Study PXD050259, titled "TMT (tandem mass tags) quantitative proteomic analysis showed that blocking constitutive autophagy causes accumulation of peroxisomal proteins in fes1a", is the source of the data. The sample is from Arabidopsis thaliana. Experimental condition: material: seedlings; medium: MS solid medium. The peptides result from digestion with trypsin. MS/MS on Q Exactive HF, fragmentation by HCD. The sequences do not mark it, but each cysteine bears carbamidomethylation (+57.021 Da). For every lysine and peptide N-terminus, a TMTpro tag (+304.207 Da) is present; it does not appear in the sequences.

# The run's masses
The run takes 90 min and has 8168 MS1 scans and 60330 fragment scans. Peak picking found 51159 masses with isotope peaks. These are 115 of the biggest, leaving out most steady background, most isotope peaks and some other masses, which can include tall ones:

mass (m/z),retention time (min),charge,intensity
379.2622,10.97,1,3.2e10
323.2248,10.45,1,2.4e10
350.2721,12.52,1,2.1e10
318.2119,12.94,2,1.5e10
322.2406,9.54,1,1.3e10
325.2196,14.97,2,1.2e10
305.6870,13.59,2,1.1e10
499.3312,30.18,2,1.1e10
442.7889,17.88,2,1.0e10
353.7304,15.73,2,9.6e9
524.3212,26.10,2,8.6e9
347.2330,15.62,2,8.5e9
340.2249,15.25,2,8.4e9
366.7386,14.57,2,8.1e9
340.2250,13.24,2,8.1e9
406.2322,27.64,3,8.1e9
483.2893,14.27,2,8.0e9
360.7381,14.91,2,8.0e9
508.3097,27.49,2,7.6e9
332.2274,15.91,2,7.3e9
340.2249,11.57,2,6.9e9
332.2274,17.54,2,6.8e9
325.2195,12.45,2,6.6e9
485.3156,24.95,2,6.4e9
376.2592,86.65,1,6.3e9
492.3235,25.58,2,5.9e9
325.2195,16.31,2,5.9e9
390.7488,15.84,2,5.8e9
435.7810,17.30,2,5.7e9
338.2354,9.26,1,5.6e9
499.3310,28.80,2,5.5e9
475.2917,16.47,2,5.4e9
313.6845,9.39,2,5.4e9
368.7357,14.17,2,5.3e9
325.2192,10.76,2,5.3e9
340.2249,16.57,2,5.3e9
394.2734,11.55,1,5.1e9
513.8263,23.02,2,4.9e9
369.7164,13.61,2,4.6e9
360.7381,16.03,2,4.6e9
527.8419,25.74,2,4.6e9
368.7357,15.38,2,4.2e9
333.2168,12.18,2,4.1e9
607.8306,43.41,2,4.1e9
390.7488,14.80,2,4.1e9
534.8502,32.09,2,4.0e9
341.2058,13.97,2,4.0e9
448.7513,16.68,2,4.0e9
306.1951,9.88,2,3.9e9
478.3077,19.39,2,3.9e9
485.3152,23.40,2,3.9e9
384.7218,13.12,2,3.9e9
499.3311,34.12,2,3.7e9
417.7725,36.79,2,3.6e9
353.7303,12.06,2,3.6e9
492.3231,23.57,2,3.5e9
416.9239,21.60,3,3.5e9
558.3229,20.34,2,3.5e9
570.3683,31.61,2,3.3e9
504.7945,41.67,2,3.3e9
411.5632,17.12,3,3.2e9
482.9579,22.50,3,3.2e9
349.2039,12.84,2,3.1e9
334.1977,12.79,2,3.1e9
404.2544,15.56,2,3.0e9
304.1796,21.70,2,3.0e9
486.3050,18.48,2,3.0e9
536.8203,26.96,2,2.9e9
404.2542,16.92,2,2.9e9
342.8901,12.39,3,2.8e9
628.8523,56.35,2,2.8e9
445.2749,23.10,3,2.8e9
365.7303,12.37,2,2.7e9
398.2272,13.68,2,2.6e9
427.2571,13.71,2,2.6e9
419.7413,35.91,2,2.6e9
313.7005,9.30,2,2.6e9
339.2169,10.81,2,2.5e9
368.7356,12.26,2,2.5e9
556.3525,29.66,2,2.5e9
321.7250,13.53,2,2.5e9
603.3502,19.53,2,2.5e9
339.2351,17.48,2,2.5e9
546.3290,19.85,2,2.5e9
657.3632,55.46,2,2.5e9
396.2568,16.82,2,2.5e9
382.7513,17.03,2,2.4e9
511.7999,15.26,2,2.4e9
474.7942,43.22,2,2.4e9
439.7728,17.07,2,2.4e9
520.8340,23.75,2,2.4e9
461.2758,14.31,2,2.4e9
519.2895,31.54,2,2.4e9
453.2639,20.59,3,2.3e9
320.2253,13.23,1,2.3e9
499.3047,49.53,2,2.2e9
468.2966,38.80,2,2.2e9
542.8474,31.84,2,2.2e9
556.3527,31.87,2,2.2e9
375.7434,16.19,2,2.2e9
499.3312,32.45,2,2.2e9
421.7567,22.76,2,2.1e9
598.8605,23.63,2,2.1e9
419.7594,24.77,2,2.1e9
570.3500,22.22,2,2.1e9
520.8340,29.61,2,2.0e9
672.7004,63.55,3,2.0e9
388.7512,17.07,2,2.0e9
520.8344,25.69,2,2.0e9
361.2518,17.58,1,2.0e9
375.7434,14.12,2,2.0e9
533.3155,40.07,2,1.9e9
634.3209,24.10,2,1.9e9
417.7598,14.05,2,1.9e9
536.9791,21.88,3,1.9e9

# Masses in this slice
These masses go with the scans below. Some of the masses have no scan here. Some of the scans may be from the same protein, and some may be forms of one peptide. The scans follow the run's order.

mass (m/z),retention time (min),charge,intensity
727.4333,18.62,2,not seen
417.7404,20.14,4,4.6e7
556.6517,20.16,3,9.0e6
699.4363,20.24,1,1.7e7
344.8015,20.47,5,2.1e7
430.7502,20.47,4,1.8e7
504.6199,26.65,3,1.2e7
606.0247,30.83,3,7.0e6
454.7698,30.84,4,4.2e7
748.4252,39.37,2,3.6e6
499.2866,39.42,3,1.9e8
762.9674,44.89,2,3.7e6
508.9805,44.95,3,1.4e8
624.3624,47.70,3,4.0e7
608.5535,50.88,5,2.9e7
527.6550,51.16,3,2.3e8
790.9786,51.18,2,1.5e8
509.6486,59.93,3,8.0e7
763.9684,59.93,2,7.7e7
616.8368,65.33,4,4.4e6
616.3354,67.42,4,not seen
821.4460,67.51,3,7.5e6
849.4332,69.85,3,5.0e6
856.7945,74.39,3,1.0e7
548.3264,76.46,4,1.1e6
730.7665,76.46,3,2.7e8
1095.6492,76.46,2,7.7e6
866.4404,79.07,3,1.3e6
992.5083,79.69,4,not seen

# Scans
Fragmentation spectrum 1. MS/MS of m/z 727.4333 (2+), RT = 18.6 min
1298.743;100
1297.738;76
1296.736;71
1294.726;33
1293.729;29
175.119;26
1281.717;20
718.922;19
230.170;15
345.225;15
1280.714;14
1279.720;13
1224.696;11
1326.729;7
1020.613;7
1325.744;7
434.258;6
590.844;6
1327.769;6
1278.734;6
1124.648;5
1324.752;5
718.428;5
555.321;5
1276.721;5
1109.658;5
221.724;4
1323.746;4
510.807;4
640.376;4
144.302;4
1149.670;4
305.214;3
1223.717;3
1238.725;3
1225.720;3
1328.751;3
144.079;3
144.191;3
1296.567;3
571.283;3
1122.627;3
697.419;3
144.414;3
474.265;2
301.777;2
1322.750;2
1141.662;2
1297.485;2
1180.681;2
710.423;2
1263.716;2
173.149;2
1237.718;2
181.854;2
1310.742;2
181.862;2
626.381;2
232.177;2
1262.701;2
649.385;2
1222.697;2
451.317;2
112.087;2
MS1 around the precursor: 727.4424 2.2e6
Possible sequences:
1. EKNEAVR: 0.55
2. other: 0.45
From: Chaperone protein ClpC1, chloroplastic (CLPC1, Q9FI56) (or a close relative), if the peptide is right
Matched peaks: 175.119 -> y1, 345.225 -> y3, 474.265 -> y4, 1020.613 -> y6, 510.807 -> y6++, 434.258 -> b1, 1109.658 -> b4, 555.321 -> b4++, 1180.681 -> b5, 590.844 -> b5++, 640.376 -> b6++, 571.283 -> y5-NH3, 1262.701 -> b6-NH3, 718.428 -> p-H2O++, 718.922 -> p-NH3++, 112.087 -> R-NH3 immonium, 305.214 -> intact tag

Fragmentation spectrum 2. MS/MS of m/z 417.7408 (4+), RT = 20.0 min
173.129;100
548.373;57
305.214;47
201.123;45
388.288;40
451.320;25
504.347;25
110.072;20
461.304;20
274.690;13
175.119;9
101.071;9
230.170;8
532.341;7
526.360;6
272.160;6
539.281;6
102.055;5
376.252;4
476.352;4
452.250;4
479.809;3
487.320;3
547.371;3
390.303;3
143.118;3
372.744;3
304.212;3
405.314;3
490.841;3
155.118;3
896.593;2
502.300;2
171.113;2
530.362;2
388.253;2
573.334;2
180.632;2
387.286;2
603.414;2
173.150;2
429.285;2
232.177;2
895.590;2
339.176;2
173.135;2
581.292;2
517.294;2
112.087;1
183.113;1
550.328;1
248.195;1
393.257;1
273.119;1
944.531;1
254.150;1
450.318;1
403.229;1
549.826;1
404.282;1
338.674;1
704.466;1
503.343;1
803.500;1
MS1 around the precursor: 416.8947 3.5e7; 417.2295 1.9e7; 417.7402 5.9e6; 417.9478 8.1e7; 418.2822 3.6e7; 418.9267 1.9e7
Possible sequences:
1. M[+15.9949]EETLHKR: 0.90
From: Chaperone protein ClpC1, chloroplastic (CLPC1, Q9FI56)
Matched peaks: 175.119 -> y1, 304.212 -> y2++, 372.744 -> y3++, 429.285 -> y4++, 479.809 -> y5++, 452.250 -> b1, 581.292 -> b2, 517.294 -> b2-CH4SO, 102.055 -> E immonium, 110.072 -> H immonium, 112.087 -> R-NH3 immonium, 305.214 -> intact tag

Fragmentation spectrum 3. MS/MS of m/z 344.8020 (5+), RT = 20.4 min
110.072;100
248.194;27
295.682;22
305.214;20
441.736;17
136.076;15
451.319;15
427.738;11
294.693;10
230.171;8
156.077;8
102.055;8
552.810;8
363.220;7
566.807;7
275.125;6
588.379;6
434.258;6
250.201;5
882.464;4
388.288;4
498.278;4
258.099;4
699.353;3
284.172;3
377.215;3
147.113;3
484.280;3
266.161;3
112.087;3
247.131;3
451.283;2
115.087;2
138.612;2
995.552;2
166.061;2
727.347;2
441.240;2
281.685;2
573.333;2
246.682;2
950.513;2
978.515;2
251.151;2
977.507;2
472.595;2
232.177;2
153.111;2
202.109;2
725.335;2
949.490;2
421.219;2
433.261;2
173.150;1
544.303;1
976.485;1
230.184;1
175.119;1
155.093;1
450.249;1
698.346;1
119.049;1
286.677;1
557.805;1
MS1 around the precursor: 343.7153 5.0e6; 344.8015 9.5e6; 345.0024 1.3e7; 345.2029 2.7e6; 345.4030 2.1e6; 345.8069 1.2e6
Possible sequences:
1. ERYEIHHK: 0.99
From: Chaperone protein ClpC1, chloroplastic (CLPC1, Q9FI56) (or a close relative)
Matched peaks: 451.319 -> y1, 588.379 -> y2, 294.693 -> y2++, 363.220 -> y3++, 434.258 -> b1, 295.682 -> b2++, 377.215 -> b3++, 882.464 -> b4, 441.736 -> b4++, 995.552 -> b5, 498.278 -> b5++, 566.807 -> b6++, 573.333 -> b2-NH3, 286.677 -> b2-H2O++, 978.515 -> b5-NH3, 557.805 -> b6-H2O++, 247.131 -> internal-HH-CO, 251.151 -> internal-IH, 275.125 -> internal-HH, 102.055 -> E immonium, 110.072 -> H immonium, 112.087 -> R-NH3 immonium, 136.076 -> Y immonium, 305.214 -> intact tag

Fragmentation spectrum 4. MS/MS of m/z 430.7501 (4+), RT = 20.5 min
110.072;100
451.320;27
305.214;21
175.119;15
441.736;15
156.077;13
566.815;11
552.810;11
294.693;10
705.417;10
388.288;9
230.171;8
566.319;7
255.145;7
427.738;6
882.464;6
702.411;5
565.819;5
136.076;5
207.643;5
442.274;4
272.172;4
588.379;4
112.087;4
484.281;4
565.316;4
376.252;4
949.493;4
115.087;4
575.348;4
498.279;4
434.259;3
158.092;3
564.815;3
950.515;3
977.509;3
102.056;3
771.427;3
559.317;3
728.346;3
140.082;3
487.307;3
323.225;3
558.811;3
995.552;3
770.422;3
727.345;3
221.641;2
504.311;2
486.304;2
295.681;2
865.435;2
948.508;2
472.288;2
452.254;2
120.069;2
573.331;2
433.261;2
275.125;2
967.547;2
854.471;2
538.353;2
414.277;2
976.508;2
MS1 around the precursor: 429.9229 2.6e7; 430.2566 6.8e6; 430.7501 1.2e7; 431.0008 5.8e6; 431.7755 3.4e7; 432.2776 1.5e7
The same neutral mass as scan 3, at another charge and at about the same time. Recurring here: scan 3's b4, b4++, b5, b5++, b6++, y1, y2 and y2++.
Possible sequences:
1. ERYEIHHK: 0.99
From: Chaperone protein ClpC1, chloroplastic (CLPC1, Q9FI56) (or a close relative)
Matched peaks: 451.320 -> y1, 588.379 -> y2, 294.693 -> y2++, 484.281 -> y5++, 565.819 -> y6++, 434.259 -> b1, 295.681 -> b2++, 882.464 -> b4, 441.736 -> b4++, 995.552 -> b5, 498.279 -> b5++, 566.815 -> b6++, 573.331 -> b2-NH3, 865.435 -> b4-NH3, 854.471 -> a4, 275.125 -> internal-HH, 102.056 -> E immonium, 110.072 -> H immonium, 112.087 -> R-NH3 immonium, 136.076 -> Y immonium, 305.214 -> intact tag

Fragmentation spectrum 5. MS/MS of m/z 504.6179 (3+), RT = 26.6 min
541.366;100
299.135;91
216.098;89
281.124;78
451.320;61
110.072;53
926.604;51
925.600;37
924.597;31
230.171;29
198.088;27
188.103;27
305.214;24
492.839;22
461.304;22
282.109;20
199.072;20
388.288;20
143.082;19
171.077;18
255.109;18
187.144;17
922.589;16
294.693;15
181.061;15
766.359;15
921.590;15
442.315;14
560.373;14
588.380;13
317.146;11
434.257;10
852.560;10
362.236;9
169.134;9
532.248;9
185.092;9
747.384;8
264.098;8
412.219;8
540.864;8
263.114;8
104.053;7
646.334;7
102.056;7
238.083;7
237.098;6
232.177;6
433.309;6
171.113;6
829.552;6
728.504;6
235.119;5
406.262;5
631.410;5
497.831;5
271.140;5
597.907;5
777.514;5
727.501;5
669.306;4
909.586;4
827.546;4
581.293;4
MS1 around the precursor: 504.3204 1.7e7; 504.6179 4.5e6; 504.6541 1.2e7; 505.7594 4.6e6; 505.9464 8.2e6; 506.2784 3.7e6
Possible sequences:
1. M[+15.9949]EETLHK: 0.85
2. other: 0.15
From: Chaperone protein ClpC1, chloroplastic (CLPC1, Q9FI56)
Matched peaks: 451.320 -> y1, 588.380 -> y2, 294.693 -> y2++, 581.293 -> b2, 433.309 -> y1-H2O, 646.334 -> b3-CH4SO, 747.384 -> b4-CH4SO, 102.056 -> E immonium, 104.053 -> M immonium, 110.072 -> H immonium, 305.214 -> intact tag

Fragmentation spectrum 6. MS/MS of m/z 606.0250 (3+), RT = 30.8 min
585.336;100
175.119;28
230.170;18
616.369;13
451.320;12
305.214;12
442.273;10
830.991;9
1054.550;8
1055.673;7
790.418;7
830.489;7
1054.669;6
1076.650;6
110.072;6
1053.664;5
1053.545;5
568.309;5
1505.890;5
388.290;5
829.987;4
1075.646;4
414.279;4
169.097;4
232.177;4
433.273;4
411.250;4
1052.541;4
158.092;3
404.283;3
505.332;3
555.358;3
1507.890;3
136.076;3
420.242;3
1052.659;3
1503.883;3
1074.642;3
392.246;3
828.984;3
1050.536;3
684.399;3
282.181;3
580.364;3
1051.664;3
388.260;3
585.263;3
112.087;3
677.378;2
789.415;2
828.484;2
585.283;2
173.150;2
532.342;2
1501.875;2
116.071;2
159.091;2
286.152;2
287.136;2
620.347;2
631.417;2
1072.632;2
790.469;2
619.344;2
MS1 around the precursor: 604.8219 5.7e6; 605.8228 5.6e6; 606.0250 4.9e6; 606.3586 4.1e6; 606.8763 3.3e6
Possible sequences:
1. HIEKDPALER: 0.99
From: Chaperone protein ClpC1, chloroplastic (CLPC1, Q9FI56) (or a close relative)
Matched peaks: 175.119 -> y1, 585.336 -> y5, 442.273 -> b1, 555.358 -> b2, 684.399 -> b3, 616.369 -> b5++, 158.092 -> y1-NH3, 286.152 -> y2-H2O, 287.136 -> y2-NH3, 568.309 -> y5-NH3, 414.279 -> a1, 169.097 -> internal-PA, 282.181 -> internal-PAL, 677.378 -> internal-EKD, 790.469 -> internal-IEKD, 110.072 -> H immonium, 112.087 -> R-NH3 immonium, 305.214 -> intact tag

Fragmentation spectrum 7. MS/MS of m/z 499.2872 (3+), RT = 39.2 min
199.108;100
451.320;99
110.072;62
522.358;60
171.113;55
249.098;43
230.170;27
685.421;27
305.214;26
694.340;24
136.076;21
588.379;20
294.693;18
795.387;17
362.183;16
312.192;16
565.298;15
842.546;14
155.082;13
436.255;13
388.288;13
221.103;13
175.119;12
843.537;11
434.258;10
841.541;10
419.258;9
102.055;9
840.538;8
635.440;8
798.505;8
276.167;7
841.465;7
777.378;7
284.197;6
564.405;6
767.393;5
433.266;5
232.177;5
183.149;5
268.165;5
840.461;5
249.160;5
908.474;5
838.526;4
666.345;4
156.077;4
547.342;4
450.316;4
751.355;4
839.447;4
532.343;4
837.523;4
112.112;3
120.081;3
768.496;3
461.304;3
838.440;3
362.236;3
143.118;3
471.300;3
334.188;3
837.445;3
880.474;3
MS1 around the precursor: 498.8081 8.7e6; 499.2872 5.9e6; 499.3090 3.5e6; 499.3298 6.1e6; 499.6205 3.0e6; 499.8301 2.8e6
Relative to scan 5, the neutral mass is about 15.99 Da lighter. Shared peaks include that scan's y1, y2 and y2++. Moved by the same mass: scan 5's b2 to 565.298.
Possible sequences:
1. MEETLHK: 0.98
From: Chaperone protein ClpC1, chloroplastic (CLPC1, Q9FI56)
Matched peaks: 451.320 -> y1, 588.379 -> y2, 294.693 -> y2++, 436.255 -> b1, 565.298 -> b2, 694.340 -> b3, 795.387 -> b4, 908.474 -> b5, 777.378 -> b4-H2O, 666.345 -> a3, 767.393 -> a4, 880.474 -> a5, 102.055 -> E immonium, 110.072 -> H immonium, 305.214 -> intact tag

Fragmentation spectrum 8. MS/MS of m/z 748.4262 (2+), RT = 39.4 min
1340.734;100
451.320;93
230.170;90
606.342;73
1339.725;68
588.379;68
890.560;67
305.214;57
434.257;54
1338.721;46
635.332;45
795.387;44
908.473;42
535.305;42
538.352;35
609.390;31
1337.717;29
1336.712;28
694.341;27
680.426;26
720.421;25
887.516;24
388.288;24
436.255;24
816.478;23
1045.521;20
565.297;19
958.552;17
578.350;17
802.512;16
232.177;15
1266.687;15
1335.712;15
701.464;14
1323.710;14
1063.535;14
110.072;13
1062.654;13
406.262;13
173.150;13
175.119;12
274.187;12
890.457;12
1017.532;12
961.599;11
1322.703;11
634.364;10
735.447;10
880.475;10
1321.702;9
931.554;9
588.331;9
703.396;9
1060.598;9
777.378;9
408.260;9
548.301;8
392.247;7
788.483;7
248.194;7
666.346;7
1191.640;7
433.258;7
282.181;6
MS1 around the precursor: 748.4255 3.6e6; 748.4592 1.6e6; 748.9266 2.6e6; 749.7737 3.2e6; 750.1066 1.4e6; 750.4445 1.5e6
Same neutral mass as scan 7, in a different charge state and at about the same time. Recurring here: that scan's b1, b2, b3, b4, b5, y1 and y2.
Possible sequences:
1. MEETLHK: 0.99
From: Chaperone protein ClpC1, chloroplastic (CLPC1, Q9FI56)
Matched peaks: 451.320 -> y1, 588.379 -> y2, 701.464 -> y3, 802.512 -> y4, 931.554 -> y5, 1060.598 -> y6, 436.255 -> b1, 565.297 -> b2, 694.341 -> b3, 795.387 -> b4, 908.473 -> b5, 777.378 -> b4-H2O, 890.457 -> b5-H2O, 408.260 -> a1, 666.346 -> a3, 880.475 -> a5, 110.072 -> H immonium, 305.214 -> intact tag

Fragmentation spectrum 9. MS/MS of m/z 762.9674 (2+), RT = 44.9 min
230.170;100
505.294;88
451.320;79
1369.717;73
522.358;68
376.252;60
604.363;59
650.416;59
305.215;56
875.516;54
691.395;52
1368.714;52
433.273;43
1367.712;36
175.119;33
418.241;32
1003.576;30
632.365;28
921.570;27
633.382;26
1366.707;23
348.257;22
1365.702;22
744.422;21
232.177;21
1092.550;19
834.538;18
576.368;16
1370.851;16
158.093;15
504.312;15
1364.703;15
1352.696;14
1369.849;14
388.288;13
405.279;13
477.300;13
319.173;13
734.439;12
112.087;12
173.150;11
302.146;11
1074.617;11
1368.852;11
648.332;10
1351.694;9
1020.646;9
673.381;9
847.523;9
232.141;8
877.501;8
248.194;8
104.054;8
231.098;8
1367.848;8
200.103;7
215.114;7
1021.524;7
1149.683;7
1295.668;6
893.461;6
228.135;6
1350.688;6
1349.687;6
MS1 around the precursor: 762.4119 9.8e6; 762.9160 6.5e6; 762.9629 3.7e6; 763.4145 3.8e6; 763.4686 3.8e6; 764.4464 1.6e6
Possible sequences:
1. AEVSAIQAK: 0.99
From: Chaperone protein ClpC1, chloroplastic (CLPC1, Q9FI56)
Matched peaks: 451.320 -> y1, 522.358 -> y2, 650.416 -> y3, 834.538 -> y5, 921.570 -> y6, 1020.646 -> y7, 1149.683 -> y8, 376.252 -> b1, 505.294 -> b2, 604.363 -> b3, 691.395 -> b4, 875.516 -> b6, 1003.576 -> b7, 1074.617 -> b8, 673.381 -> b4-H2O, 744.422 -> b5-H2O, 348.257 -> a1, 477.300 -> a2, 576.368 -> a3, 847.523 -> a6, 200.103 -> internal-QA, 305.215 -> intact tag
Further peaks fit a co-eluting peptide: QAQMITEVSGR [z=2] - 175.119 -> y1, 232.141 -> y2, 319.173 -> y3, 418.241 -> y4, 504.312 -> b2, 632.365 -> b3, 648.332 -> y6

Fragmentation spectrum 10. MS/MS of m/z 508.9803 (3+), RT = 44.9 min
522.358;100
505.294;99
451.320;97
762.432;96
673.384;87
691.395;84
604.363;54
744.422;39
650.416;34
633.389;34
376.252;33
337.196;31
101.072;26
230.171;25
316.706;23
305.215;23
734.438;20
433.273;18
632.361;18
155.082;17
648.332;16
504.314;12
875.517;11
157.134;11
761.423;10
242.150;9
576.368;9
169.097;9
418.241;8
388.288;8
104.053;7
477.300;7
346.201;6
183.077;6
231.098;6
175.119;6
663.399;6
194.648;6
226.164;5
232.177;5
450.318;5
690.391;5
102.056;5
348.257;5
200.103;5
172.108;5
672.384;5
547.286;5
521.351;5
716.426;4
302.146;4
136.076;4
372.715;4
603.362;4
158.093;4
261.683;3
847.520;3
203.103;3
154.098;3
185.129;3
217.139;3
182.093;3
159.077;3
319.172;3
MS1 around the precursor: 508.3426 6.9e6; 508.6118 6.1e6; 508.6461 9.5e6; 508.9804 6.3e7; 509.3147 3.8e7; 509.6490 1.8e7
The same neutral mass as scan 9, in a different charge state and at about the same time. The peaks in common include that scan's b1, b2, b3, b4, b6, y1, y2 and y3.
Possible sequences:
1. AEVSAIQAK: 0.99
From: Chaperone protein ClpC1, chloroplastic (CLPC1, Q9FI56)
Matched peaks: 451.320 -> y1, 226.164 -> y1++, 522.358 -> y2, 261.683 -> y2++, 650.416 -> y3, 376.252 -> b1, 505.294 -> b2, 604.363 -> b3, 691.395 -> b4, 762.432 -> b5, 875.517 -> b6, 633.389 -> y3-NH3, 673.384 -> b4-H2O, 744.422 -> b5-H2O, 348.257 -> a1, 477.300 -> a2, 576.368 -> a3, 663.399 -> a4, 734.438 -> a5, 847.520 -> a6, 157.134 -> internal-AI-CO, 159.077 -> internal-SA, 172.108 -> internal-QA-CO, 185.129 -> internal-AI, 200.103 -> internal-QA, 242.150 -> internal-IQ, 101.072 -> Q immonium, 102.056 -> E immonium, 305.215 -> intact tag
Further peaks fit a co-eluting peptide: QAQMITEVSGR [z=3] - 175.119 -> y1, 319.172 -> y3, 418.241 -> y4, 504.314 -> b2, 547.286 -> y5, 648.332 -> y6

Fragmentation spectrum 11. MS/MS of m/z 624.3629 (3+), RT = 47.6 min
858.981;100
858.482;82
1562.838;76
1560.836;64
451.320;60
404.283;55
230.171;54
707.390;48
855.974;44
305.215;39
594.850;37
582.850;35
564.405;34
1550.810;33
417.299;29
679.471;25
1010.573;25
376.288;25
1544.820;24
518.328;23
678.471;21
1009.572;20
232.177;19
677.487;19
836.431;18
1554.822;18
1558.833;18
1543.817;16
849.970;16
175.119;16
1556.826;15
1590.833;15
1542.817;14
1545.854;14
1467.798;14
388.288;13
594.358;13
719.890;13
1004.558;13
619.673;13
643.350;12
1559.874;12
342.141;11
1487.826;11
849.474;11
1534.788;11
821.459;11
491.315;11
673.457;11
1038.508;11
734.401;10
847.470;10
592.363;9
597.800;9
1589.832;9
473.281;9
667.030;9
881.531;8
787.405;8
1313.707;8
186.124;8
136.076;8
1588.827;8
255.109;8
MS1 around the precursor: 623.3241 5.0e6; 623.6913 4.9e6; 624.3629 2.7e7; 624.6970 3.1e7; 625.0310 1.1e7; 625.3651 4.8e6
Possible sequences:
1. VSTDESDRLLK: 0.99
From: Chaperone protein ClpC1, chloroplastic (CLPC1, Q9FI56)
Matched peaks: 451.320 -> y1, 564.405 -> y2, 677.487 -> y3, 417.299 -> y4++, 518.328 -> y6++, 582.850 -> y7++, 1467.798 -> y10, 734.401 -> y10++, 404.283 -> b1, 491.315 -> b2, 592.363 -> b3, 707.390 -> b4, 836.431 -> b5, 597.800 -> b8++, 376.288 -> a1, 305.215 -> intact tag

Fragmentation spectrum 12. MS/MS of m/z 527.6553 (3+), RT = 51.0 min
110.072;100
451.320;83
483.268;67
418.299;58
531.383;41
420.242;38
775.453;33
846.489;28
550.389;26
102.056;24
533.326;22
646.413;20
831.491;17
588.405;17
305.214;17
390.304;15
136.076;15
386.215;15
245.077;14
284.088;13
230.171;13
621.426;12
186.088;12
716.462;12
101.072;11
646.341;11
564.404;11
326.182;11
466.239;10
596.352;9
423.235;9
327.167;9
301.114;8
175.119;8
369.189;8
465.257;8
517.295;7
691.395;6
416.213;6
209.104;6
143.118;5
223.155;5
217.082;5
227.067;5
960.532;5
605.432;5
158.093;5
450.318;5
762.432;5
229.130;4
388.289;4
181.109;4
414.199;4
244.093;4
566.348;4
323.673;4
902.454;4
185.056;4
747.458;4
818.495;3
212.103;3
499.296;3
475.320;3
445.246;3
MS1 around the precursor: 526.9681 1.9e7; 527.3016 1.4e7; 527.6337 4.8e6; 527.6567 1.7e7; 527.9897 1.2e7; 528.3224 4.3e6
Possible sequences:
1. IIGQDEAVK: 0.99
From: Chaperone protein ClpC1, chloroplastic (CLPC1, Q9FI56)
Matched peaks: 451.320 -> y1, 550.389 -> y2, 621.426 -> y3, 418.299 -> b1, 531.383 -> b2, 588.405 -> b3, 716.462 -> b4, 831.491 -> b5, 960.532 -> b6, 390.304 -> a1, 301.114 -> internal-GQD, 414.199 -> internal-IGQD, 101.072 -> Q immonium, 102.056 -> E immonium, 305.214 -> intact tag
Further peaks fit a co-eluting peptide: DLLEAHIPPGGR [z=3] - 175.119 -> y1, 386.215 -> y4, 483.268 -> y5, 533.326 -> b2, 596.352 -> y6, 646.413 -> b3, 775.453 -> b4, 846.489 -> b5

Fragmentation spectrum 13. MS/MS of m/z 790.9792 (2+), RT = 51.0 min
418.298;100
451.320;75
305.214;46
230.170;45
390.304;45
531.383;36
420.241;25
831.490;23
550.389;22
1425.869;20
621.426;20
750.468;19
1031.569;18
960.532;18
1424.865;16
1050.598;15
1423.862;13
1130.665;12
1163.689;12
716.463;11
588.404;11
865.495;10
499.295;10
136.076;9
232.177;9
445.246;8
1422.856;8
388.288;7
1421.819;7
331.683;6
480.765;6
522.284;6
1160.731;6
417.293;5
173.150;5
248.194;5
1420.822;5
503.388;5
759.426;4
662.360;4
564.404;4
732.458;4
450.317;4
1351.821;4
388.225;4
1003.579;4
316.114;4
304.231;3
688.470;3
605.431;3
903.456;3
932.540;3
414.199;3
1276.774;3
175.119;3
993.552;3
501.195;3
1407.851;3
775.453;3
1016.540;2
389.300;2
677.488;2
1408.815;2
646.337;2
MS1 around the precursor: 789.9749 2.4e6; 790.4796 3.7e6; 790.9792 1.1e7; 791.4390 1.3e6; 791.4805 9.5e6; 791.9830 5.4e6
The same neutral mass as scan 12, at another charge and at about the same time. Shared peaks include that scan's b2, b3, b4, b5, b6, y1, y2 and y3.
Possible sequences:
1. IIGQDEAVK: 0.99
From: Chaperone protein ClpC1, chloroplastic (CLPC1, Q9FI56)
Matched peaks: 451.320 -> y1, 550.389 -> y2, 621.426 -> y3, 750.468 -> y4, 865.495 -> y5, 993.552 -> y6, 418.298 -> b1, 531.383 -> b2, 588.404 -> b3, 716.463 -> b4, 831.490 -> b5, 960.532 -> b6, 1031.569 -> b7, 732.458 -> y4-H2O, 390.304 -> a1, 503.388 -> a2, 688.470 -> a4, 932.540 -> a6, 1003.579 -> a7, 316.114 -> internal-DEA, 414.199 -> internal-IGQD, 305.214 -> intact tag

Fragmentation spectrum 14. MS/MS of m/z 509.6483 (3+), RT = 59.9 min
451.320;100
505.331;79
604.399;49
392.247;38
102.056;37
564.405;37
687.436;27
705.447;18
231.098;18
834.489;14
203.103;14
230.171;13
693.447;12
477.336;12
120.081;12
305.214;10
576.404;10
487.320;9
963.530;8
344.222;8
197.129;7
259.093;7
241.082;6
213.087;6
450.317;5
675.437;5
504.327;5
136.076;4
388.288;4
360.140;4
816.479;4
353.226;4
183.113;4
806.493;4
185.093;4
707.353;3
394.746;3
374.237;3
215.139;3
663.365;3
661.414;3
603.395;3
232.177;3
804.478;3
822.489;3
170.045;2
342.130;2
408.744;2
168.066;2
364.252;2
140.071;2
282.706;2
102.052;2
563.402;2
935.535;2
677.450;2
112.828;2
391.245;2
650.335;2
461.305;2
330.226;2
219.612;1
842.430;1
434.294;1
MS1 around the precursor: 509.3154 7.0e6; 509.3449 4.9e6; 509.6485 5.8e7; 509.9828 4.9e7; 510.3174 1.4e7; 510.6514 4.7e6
Possible sequences:
1. SLVTEELK: 0.99
From: Chaperone protein ClpC1, chloroplastic (CLPC1, Q9FI56) (or a close relative)
Matched peaks: 451.320 -> y1, 564.405 -> y2, 282.706 -> y2++, 693.447 -> y3, 822.489 -> y4, 392.247 -> b1, 505.331 -> b2, 604.399 -> b3, 705.447 -> b4, 834.489 -> b5, 963.530 -> b6, 434.294 -> y1-NH3, 675.437 -> y3-H2O, 804.478 -> y4-H2O, 487.320 -> b2-H2O, 687.436 -> b4-H2O, 816.479 -> b5-H2O, 364.252 -> a1, 477.336 -> a2, 576.404 -> a3, 677.450 -> a4, 806.493 -> a5, 935.535 -> a6, 203.103 -> internal-TE-CO, 213.087 -> internal-TE-H2O, 231.098 -> internal-TE, 241.082 -> internal-EE-H2O, 259.093 -> internal-EE, 342.130 -> internal-TEE-H2O, 360.140 -> internal-TEE, 102.056 -> E immonium, 305.214 -> intact tag

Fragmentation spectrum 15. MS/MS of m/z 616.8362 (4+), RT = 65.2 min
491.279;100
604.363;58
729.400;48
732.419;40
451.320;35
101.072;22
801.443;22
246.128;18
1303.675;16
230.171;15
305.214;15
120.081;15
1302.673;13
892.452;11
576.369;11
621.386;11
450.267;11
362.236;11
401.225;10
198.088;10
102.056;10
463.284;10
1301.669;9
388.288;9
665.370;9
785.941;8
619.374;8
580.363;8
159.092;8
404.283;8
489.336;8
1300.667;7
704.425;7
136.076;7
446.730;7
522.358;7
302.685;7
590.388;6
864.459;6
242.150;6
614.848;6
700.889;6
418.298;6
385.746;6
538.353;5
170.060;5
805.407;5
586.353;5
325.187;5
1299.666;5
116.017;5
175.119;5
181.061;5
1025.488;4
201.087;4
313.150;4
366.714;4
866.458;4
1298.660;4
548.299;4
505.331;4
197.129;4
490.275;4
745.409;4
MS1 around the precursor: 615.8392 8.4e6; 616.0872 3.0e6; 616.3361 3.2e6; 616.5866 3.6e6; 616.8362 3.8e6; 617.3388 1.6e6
Possible sequences:
1. GELQCIGATTLDEYRK with an M+2 precursor: 0.50
2. GELQCIGATTIDEYRK with an M+2 precursor: 0.50
From: Chaperone protein ClpC1, chloroplastic (CLPC1, Q9FI56) (or a close relative)
Matched peaks for the first candidate: 451.320 -> y1, 385.746 -> y3++, 450.267 -> y4++, 614.848 -> y7++, 665.370 -> y8++, 700.889 -> y9++, 729.400 -> y10++, 785.941 -> y11++, 362.236 -> b1, 491.279 -> b2, 604.363 -> b3, 732.419 -> b4, 892.452 -> b5, 586.353 -> b3-H2O, 463.284 -> a2, 576.369 -> a3, 704.425 -> a4, 864.459 -> a5, 242.150 -> internal-LQ, 101.072 -> Q immonium, 102.056 -> E immonium, 136.076 -> Y immonium, 305.214 -> intact tag

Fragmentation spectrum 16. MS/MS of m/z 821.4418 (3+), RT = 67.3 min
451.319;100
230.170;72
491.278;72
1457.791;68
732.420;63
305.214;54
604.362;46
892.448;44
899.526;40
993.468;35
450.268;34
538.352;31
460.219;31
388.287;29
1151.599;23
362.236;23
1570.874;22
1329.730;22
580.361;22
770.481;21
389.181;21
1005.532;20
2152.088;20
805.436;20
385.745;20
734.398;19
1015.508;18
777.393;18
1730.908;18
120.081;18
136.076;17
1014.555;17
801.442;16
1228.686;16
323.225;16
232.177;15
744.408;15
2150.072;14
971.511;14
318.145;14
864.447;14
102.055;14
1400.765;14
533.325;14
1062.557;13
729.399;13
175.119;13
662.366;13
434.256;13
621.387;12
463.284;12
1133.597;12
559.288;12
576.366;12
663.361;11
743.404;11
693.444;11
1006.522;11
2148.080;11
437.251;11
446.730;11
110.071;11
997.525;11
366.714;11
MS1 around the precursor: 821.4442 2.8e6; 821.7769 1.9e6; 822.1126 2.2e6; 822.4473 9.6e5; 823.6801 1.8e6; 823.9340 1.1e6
Possible sequences:
1. GELQCIGATTLDEYRK: 0.50
2. GELQCIGATTIDEYRK: 0.50
From: Chaperone protein ClpC1, chloroplastic (CLPC1, Q9FI56) (or a close relative)
Matched peaks for the first candidate: 451.319 -> y1, 770.481 -> y3, 385.745 -> y3++, 899.526 -> y4, 450.268 -> y4++, 1014.555 -> y5, 1228.686 -> y7, 1329.730 -> y8, 1400.765 -> y9, 1457.791 -> y10, 729.399 -> y10++, 1570.874 -> y11, 1730.908 -> y12, 362.236 -> b1, 491.278 -> b2, 604.362 -> b3, 732.420 -> b4, 892.448 -> b5, 1005.532 -> b6, 1062.557 -> b7, 1133.597 -> b8, 997.525 -> y5-NH3, 463.284 -> a2, 576.366 -> a3, 102.055 -> E immonium, 136.076 -> Y immonium, 305.214 -> intact tag

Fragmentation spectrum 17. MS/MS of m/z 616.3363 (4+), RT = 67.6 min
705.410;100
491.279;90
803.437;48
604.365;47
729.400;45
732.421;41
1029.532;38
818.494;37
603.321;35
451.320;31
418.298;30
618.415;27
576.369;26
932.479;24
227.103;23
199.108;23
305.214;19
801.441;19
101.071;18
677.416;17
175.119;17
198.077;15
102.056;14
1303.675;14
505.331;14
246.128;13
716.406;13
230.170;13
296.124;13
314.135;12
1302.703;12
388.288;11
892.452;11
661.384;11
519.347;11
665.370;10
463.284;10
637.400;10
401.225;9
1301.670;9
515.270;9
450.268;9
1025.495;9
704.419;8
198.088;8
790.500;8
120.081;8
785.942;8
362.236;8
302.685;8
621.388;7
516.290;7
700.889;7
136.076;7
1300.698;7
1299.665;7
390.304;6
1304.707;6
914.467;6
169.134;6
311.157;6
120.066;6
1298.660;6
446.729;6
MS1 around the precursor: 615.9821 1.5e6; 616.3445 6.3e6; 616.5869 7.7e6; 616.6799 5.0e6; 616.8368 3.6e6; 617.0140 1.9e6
Possible sequences:
1. GELQCIGATTLDEYRK: 0.50
2. GELQCIGATTIDEYRK: 0.50
From: Chaperone protein ClpC1, chloroplastic (CLPC1, Q9FI56) (or a close relative)
Matched peaks for the first candidate: 451.320 -> y1, 450.268 -> y4++, 665.370 -> y8++, 700.889 -> y9++, 729.400 -> y10++, 785.942 -> y11++, 362.236 -> b1, 491.279 -> b2, 604.365 -> b3, 732.421 -> b4, 892.452 -> b5, 463.284 -> a2, 576.369 -> a3, 101.071 -> Q immonium, 102.056 -> E immonium, 136.076 -> Y immonium, 305.214 -> intact tag

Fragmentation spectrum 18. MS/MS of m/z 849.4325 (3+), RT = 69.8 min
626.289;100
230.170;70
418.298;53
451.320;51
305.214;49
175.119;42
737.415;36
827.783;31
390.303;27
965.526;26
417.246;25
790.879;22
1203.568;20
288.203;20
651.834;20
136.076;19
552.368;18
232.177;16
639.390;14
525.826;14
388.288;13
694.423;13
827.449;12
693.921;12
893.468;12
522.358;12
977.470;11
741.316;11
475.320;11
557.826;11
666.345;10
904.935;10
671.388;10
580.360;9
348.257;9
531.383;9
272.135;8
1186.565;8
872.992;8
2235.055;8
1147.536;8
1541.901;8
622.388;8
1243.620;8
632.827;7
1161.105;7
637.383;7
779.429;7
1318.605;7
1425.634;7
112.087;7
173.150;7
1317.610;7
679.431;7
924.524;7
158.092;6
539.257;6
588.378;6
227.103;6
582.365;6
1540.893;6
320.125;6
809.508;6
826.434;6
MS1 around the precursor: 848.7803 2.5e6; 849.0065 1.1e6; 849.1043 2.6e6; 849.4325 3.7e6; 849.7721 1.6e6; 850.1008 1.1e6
Possible sequences:
1. IGFDLDYDEKDSSYNR with an M+1 precursor: 0.99
From: Chaperone protein ClpC1, chloroplastic (CLPC1, Q9FI56)
Matched peaks: 175.119 -> y1, 539.257 -> y4, 626.289 -> y5, 741.316 -> y6, 651.834 -> y8++, 790.879 -> y10++, 904.935 -> y12++, 418.298 -> b1, 475.320 -> b2, 622.388 -> b3, 737.415 -> b4, 965.526 -> b6, 1243.620 -> b8, 158.092 -> y1-NH3, 272.135 -> y2-NH3, 390.303 -> a1, 320.125 -> internal-GFD, 112.087 -> R-NH3 immonium, 136.076 -> Y immonium, 305.214 -> intact tag

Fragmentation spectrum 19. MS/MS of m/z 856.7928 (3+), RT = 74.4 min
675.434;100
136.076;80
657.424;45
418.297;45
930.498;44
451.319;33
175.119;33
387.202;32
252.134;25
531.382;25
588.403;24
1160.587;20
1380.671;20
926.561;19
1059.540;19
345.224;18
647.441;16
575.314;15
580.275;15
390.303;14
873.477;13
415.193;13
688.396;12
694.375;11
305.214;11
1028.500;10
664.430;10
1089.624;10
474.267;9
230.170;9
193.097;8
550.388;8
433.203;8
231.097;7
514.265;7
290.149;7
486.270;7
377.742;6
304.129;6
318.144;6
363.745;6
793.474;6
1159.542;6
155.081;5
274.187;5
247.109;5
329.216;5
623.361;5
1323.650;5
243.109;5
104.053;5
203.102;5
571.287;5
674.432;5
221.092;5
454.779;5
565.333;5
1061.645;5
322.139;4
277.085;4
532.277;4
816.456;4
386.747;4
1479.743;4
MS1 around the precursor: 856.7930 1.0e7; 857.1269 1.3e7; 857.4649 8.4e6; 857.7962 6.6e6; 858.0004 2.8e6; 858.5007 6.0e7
Possible sequences:
1. LIGSPPGYVGYTEGGQLTEAVR: 0.99
From: Chaperone protein ClpC1, chloroplastic (CLPC1, Q9FI56) (or a close relative)
Matched peaks: 175.119 -> y1, 274.187 -> y2, 345.224 -> y3, 474.267 -> y4, 575.314 -> y5, 688.396 -> y6, 816.456 -> y7, 873.477 -> y8, 930.498 -> y9, 1059.540 -> y10, 1160.587 -> y11, 1323.650 -> y12, 1380.671 -> y13, 1479.743 -> y14, 418.297 -> b1, 531.382 -> b2, 588.403 -> b3, 675.434 -> b4, 926.561 -> b7, 1089.624 -> b8, 657.424 -> b4-H2O, 390.303 -> a1, 647.441 -> a4, 155.081 -> internal-PG, 193.097 -> internal-GY-CO, 203.102 -> internal-TE-CO, 221.092 -> internal-GY, 231.097 -> internal-TE, 243.109 -> internal-GGQ, 252.134 -> internal-PPG, 304.129 -> internal-GYT-H2O, 318.144 -> internal-PGY, 322.139 -> internal-GYT, 514.265 -> internal-PPGYV, 571.287 -> internal-PPGYVG, 136.076 -> Y immonium, 305.214 -> intact tag
Further peaks fit a co-eluting peptide: LM[+15.9949]EYGNMLVM[+15.9949]EQENVK [z=3] - 451.319 -> y1, 550.388 -> y2, 565.333 -> b2, 664.430 -> y3, 694.375 -> b3, 793.474 -> y4, 1028.500 -> b6, 1159.542 -> b7

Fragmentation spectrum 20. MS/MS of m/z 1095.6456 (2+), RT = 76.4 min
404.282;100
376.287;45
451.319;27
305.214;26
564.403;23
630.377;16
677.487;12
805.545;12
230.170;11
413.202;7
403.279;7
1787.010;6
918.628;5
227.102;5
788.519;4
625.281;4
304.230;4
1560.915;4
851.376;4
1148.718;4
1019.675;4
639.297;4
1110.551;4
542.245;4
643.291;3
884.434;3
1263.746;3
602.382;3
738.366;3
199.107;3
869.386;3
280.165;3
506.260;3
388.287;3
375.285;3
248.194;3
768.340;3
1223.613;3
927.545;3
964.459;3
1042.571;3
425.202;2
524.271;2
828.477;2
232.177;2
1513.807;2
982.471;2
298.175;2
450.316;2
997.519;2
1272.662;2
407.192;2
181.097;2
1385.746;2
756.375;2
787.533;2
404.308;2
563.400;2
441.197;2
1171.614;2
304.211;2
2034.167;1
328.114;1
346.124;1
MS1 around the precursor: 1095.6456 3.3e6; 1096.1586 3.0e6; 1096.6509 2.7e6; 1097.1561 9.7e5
Possible sequences:
1. VPEPTVDETIQILK: 0.99
From: Chaperone protein ClpC1, chloroplastic (CLPC1, Q9FI56)
Matched peaks: 451.319 -> y1, 564.403 -> y2, 677.487 -> y3, 805.545 -> y4, 918.628 -> y5, 1019.675 -> y6, 1148.718 -> y7, 1263.746 -> y8, 1560.915 -> y11, 1787.010 -> y13, 404.282 -> b1, 630.377 -> b3, 828.477 -> b5, 927.545 -> b6, 1042.571 -> b7, 1171.614 -> b8, 1272.662 -> b9, 1385.746 -> b10, 1513.807 -> b11, 787.533 -> y4-H2O, 788.519 -> y4-NH3, 376.287 -> a1, 602.382 -> a3, 181.097 -> internal-PT-H2O, 199.107 -> internal-PT, 227.102 -> internal-PE, 280.165 -> internal-PTV-H2O, 298.175 -> internal-PTV, 328.114 -> internal-DET-H2O, 346.124 -> internal-DET, 413.202 -> internal-PTVD, 425.202 -> internal-PEPT, 524.271 -> internal-PEPTV, 542.245 -> internal-PTVDE, 639.297 -> internal-PEPTVD, 643.291 -> internal-PTVDET, 305.214 -> intact tag

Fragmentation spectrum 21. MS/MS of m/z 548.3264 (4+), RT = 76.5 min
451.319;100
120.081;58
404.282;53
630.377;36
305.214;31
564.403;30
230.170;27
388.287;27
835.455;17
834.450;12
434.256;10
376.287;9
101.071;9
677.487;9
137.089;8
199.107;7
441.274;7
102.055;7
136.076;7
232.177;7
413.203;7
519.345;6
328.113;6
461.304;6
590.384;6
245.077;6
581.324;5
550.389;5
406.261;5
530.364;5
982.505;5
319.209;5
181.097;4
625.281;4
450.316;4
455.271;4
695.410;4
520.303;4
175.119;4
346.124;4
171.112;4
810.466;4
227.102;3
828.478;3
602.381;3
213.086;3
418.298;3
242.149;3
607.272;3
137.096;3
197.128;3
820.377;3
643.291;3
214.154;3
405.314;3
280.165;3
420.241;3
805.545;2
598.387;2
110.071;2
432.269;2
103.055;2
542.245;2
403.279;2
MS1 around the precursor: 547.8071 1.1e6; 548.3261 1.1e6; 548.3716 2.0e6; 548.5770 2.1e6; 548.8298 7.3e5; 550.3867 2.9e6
The same neutral mass as scan 20, at another charge and at about the same time. Shared peaks include scan 20's b1, b3, b5, y1, y2, y3 and y4.
Possible sequences:
1. VPEPTVDETIQILK: 0.99
From: Chaperone protein ClpC1, chloroplastic (CLPC1, Q9FI56)
Matched peaks: 451.319 -> y1, 564.403 -> y2, 677.487 -> y3, 805.545 -> y4, 403.279 -> y4++, 404.282 -> b1, 630.377 -> b3, 828.478 -> b5, 810.466 -> b5-H2O, 376.287 -> a1, 602.381 -> a3, 328.113 -> internal-DET-H2O, 346.124 -> internal-DET, 413.203 -> internal-PTVD, 542.245 -> internal-PTVDE, 643.291 -> internal-PTVDET, 101.071 -> Q immonium, 102.055 -> E immonium, 305.214 -> intact tag

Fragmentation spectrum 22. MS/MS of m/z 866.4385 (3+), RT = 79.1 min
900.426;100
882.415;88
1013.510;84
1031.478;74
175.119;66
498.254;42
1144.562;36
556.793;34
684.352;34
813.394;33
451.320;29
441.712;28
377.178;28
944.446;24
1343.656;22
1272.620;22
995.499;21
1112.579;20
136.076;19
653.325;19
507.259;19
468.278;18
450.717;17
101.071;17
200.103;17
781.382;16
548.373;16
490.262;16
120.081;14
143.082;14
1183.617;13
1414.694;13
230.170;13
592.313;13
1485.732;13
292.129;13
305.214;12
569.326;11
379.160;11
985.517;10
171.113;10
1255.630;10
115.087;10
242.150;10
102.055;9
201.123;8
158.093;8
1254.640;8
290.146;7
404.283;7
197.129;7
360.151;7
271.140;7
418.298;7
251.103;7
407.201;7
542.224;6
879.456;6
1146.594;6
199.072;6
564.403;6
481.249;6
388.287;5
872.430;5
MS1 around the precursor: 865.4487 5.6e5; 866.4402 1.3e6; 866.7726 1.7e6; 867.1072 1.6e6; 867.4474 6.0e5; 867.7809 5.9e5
Possible sequences:
1. YTDESLVAAAQLSYQYISDR: 0.99
From: Chaperone protein ClpC1, chloroplastic (CLPC1, Q9FI56)
Matched peaks: 175.119 -> y1, 290.146 -> y2, 377.178 -> y3, 490.262 -> y4, 653.325 -> y5, 781.382 -> y6, 944.446 -> y7, 1031.478 -> y8, 1144.562 -> y9, 1272.620 -> y10, 1343.656 -> y11, 1414.694 -> y12, 1485.732 -> y13, 468.278 -> b1, 569.326 -> b2, 684.352 -> b3, 813.394 -> b4, 900.426 -> b5, 1013.510 -> b6, 1112.579 -> b7, 1183.617 -> b8, 158.093 -> y1-NH3, 360.151 -> y3-NH3, 882.415 -> b5-H2O, 995.499 -> b6-H2O, 872.430 -> a5, 985.517 -> a6, 115.087 -> internal-AA-CO, 143.082 -> internal-AA, 171.113 -> internal-VA, 200.103 -> internal-AQ, 201.123 -> internal-SL, 242.150 -> internal-QL, 251.103 -> internal-SY, 271.140 -> internal-AAQ, 292.129 -> internal-YQ, 379.160 -> internal-SYQ, 542.224 -> internal-SYQY, 101.071 -> Q immonium, 102.055 -> E immonium, 136.076 -> Y immonium, 305.214 -> intact tag

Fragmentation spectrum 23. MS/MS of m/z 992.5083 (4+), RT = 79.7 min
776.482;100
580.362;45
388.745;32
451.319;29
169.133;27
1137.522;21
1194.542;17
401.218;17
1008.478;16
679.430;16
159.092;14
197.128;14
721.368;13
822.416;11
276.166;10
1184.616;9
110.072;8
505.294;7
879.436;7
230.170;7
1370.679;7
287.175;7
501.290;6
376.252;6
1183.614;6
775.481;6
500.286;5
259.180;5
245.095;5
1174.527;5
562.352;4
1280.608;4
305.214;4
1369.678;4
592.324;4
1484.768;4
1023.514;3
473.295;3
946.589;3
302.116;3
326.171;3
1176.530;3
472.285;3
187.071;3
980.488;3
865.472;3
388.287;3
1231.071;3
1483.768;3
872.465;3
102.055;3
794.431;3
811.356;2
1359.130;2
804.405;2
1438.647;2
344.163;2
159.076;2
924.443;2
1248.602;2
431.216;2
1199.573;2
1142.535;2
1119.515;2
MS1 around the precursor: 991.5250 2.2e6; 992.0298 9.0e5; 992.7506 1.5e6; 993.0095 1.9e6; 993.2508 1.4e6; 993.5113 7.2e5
Possible sequences:
1. AESETGEEGPM[+15.9949]VTESDIQHIVSSWTGIPVEK: 0.90
From: Chaperone protein ClpC1, chloroplastic (CLPC1, Q9FI56)
Matched peaks: 451.319 -> y1, 580.362 -> y2, 679.430 -> y3, 776.482 -> y4, 388.745 -> y4++, 946.589 -> y6, 376.252 -> b1, 505.294 -> b2, 592.324 -> b3, 721.368 -> b4, 822.416 -> b5, 879.436 -> b6, 1008.478 -> b7, 1137.522 -> b8, 1194.542 -> b9, 1174.527 -> b19++, 1231.071 -> b20++, 1280.608 -> b21++, 562.352 -> y2-H2O, 804.405 -> b5-H2O, 1119.515 -> b8-H2O, 1176.530 -> b9-H2O, 1359.130 -> b23-NH3++, 980.488 -> a7, 159.076 -> internal-TG, 169.133 -> internal-PV-CO, 187.071 -> internal-GE, 197.128 -> internal-PV, 245.095 -> internal-PM[+15.9949], 302.116 -> internal-GPM[+15.9949], 326.171 -> internal-PVE, 344.163 -> internal-PM[+15.9949]V, 102.055 -> E immonium, 110.072 -> H immonium, 159.092 -> W immonium, 305.214 -> intact tag

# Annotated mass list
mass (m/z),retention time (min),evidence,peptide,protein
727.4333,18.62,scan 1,EKNEAVR (uncertain),"CLPC1 (or a close relative), if the peptide is right"
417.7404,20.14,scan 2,M[+15.9949]EETLHKR,CLPC1
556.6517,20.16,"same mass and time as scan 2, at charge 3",M[+15.9949]EETLHKR,CLPC1
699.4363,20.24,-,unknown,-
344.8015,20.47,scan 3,ERYEIHHK,CLPC1 (or a close relative)
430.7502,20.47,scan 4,ERYEIHHK,CLPC1 (or a close relative)
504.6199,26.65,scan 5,M[+15.9949]EETLHK,CLPC1
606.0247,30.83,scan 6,HIEKDPALER,CLPC1 (or a close relative)
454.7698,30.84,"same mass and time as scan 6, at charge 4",HIEKDPALER,CLPC1 (or a close relative)
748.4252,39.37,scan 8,MEETLHK,CLPC1
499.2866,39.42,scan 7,MEETLHK,CLPC1
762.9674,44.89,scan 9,AEVSAIQAK,CLPC1
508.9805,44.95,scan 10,AEVSAIQAK,CLPC1
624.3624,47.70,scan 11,VSTDESDRLLK,CLPC1
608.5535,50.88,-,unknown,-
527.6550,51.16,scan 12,IIGQDEAVK,CLPC1
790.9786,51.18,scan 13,IIGQDEAVK,CLPC1
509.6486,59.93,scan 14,SLVTEELK,CLPC1 (or a close relative)
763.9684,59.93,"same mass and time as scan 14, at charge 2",SLVTEELK,CLPC1 (or a close relative)
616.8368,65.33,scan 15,GELQCIGATTLDEYRK with an M+2 precursor (I or L uncertain),CLPC1 (or a close relative)
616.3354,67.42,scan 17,GELQCIGATTLDEYRK (I or L uncertain),CLPC1 (or a close relative)
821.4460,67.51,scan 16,GELQCIGATTLDEYRK (I or L uncertain),CLPC1 (or a close relative)
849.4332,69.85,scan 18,IGFDLDYDEKDSSYNR with an M+1 precursor,CLPC1
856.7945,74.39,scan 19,LIGSPPGYVGYTEGGQLTEAVR,CLPC1 (or a close relative)
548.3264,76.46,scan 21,VPEPTVDETIQILK,CLPC1
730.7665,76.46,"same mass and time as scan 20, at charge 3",VPEPTVDETIQILK,CLPC1
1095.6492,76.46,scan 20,VPEPTVDETIQILK,CLPC1
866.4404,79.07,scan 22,YTDESLVAAAQLSYQYISDR,CLPC1
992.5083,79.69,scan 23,AESETGEEGPM[+15.9949]VTESDIQHIVSSWTGIPVEK,CLPC1

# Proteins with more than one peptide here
- Scans 2, 3, 4, 5, 6, 7, 8, 9, 10, 11, 12, 13, 14, 15, 16, 17, 18, 19, 20, 21, 22 and 23: 14 peptides of Chaperone protein ClpC1, chloroplastic (CLPC1, Q9FI56). These scans cover residues 401-426, 433-446, 450-457, 460-479, 545-553, 560-618, 686-707, 772-787 and 790-797 of its 929 residues. 5 of the peptides could also come from a close relative. Scan 1 may belong here too.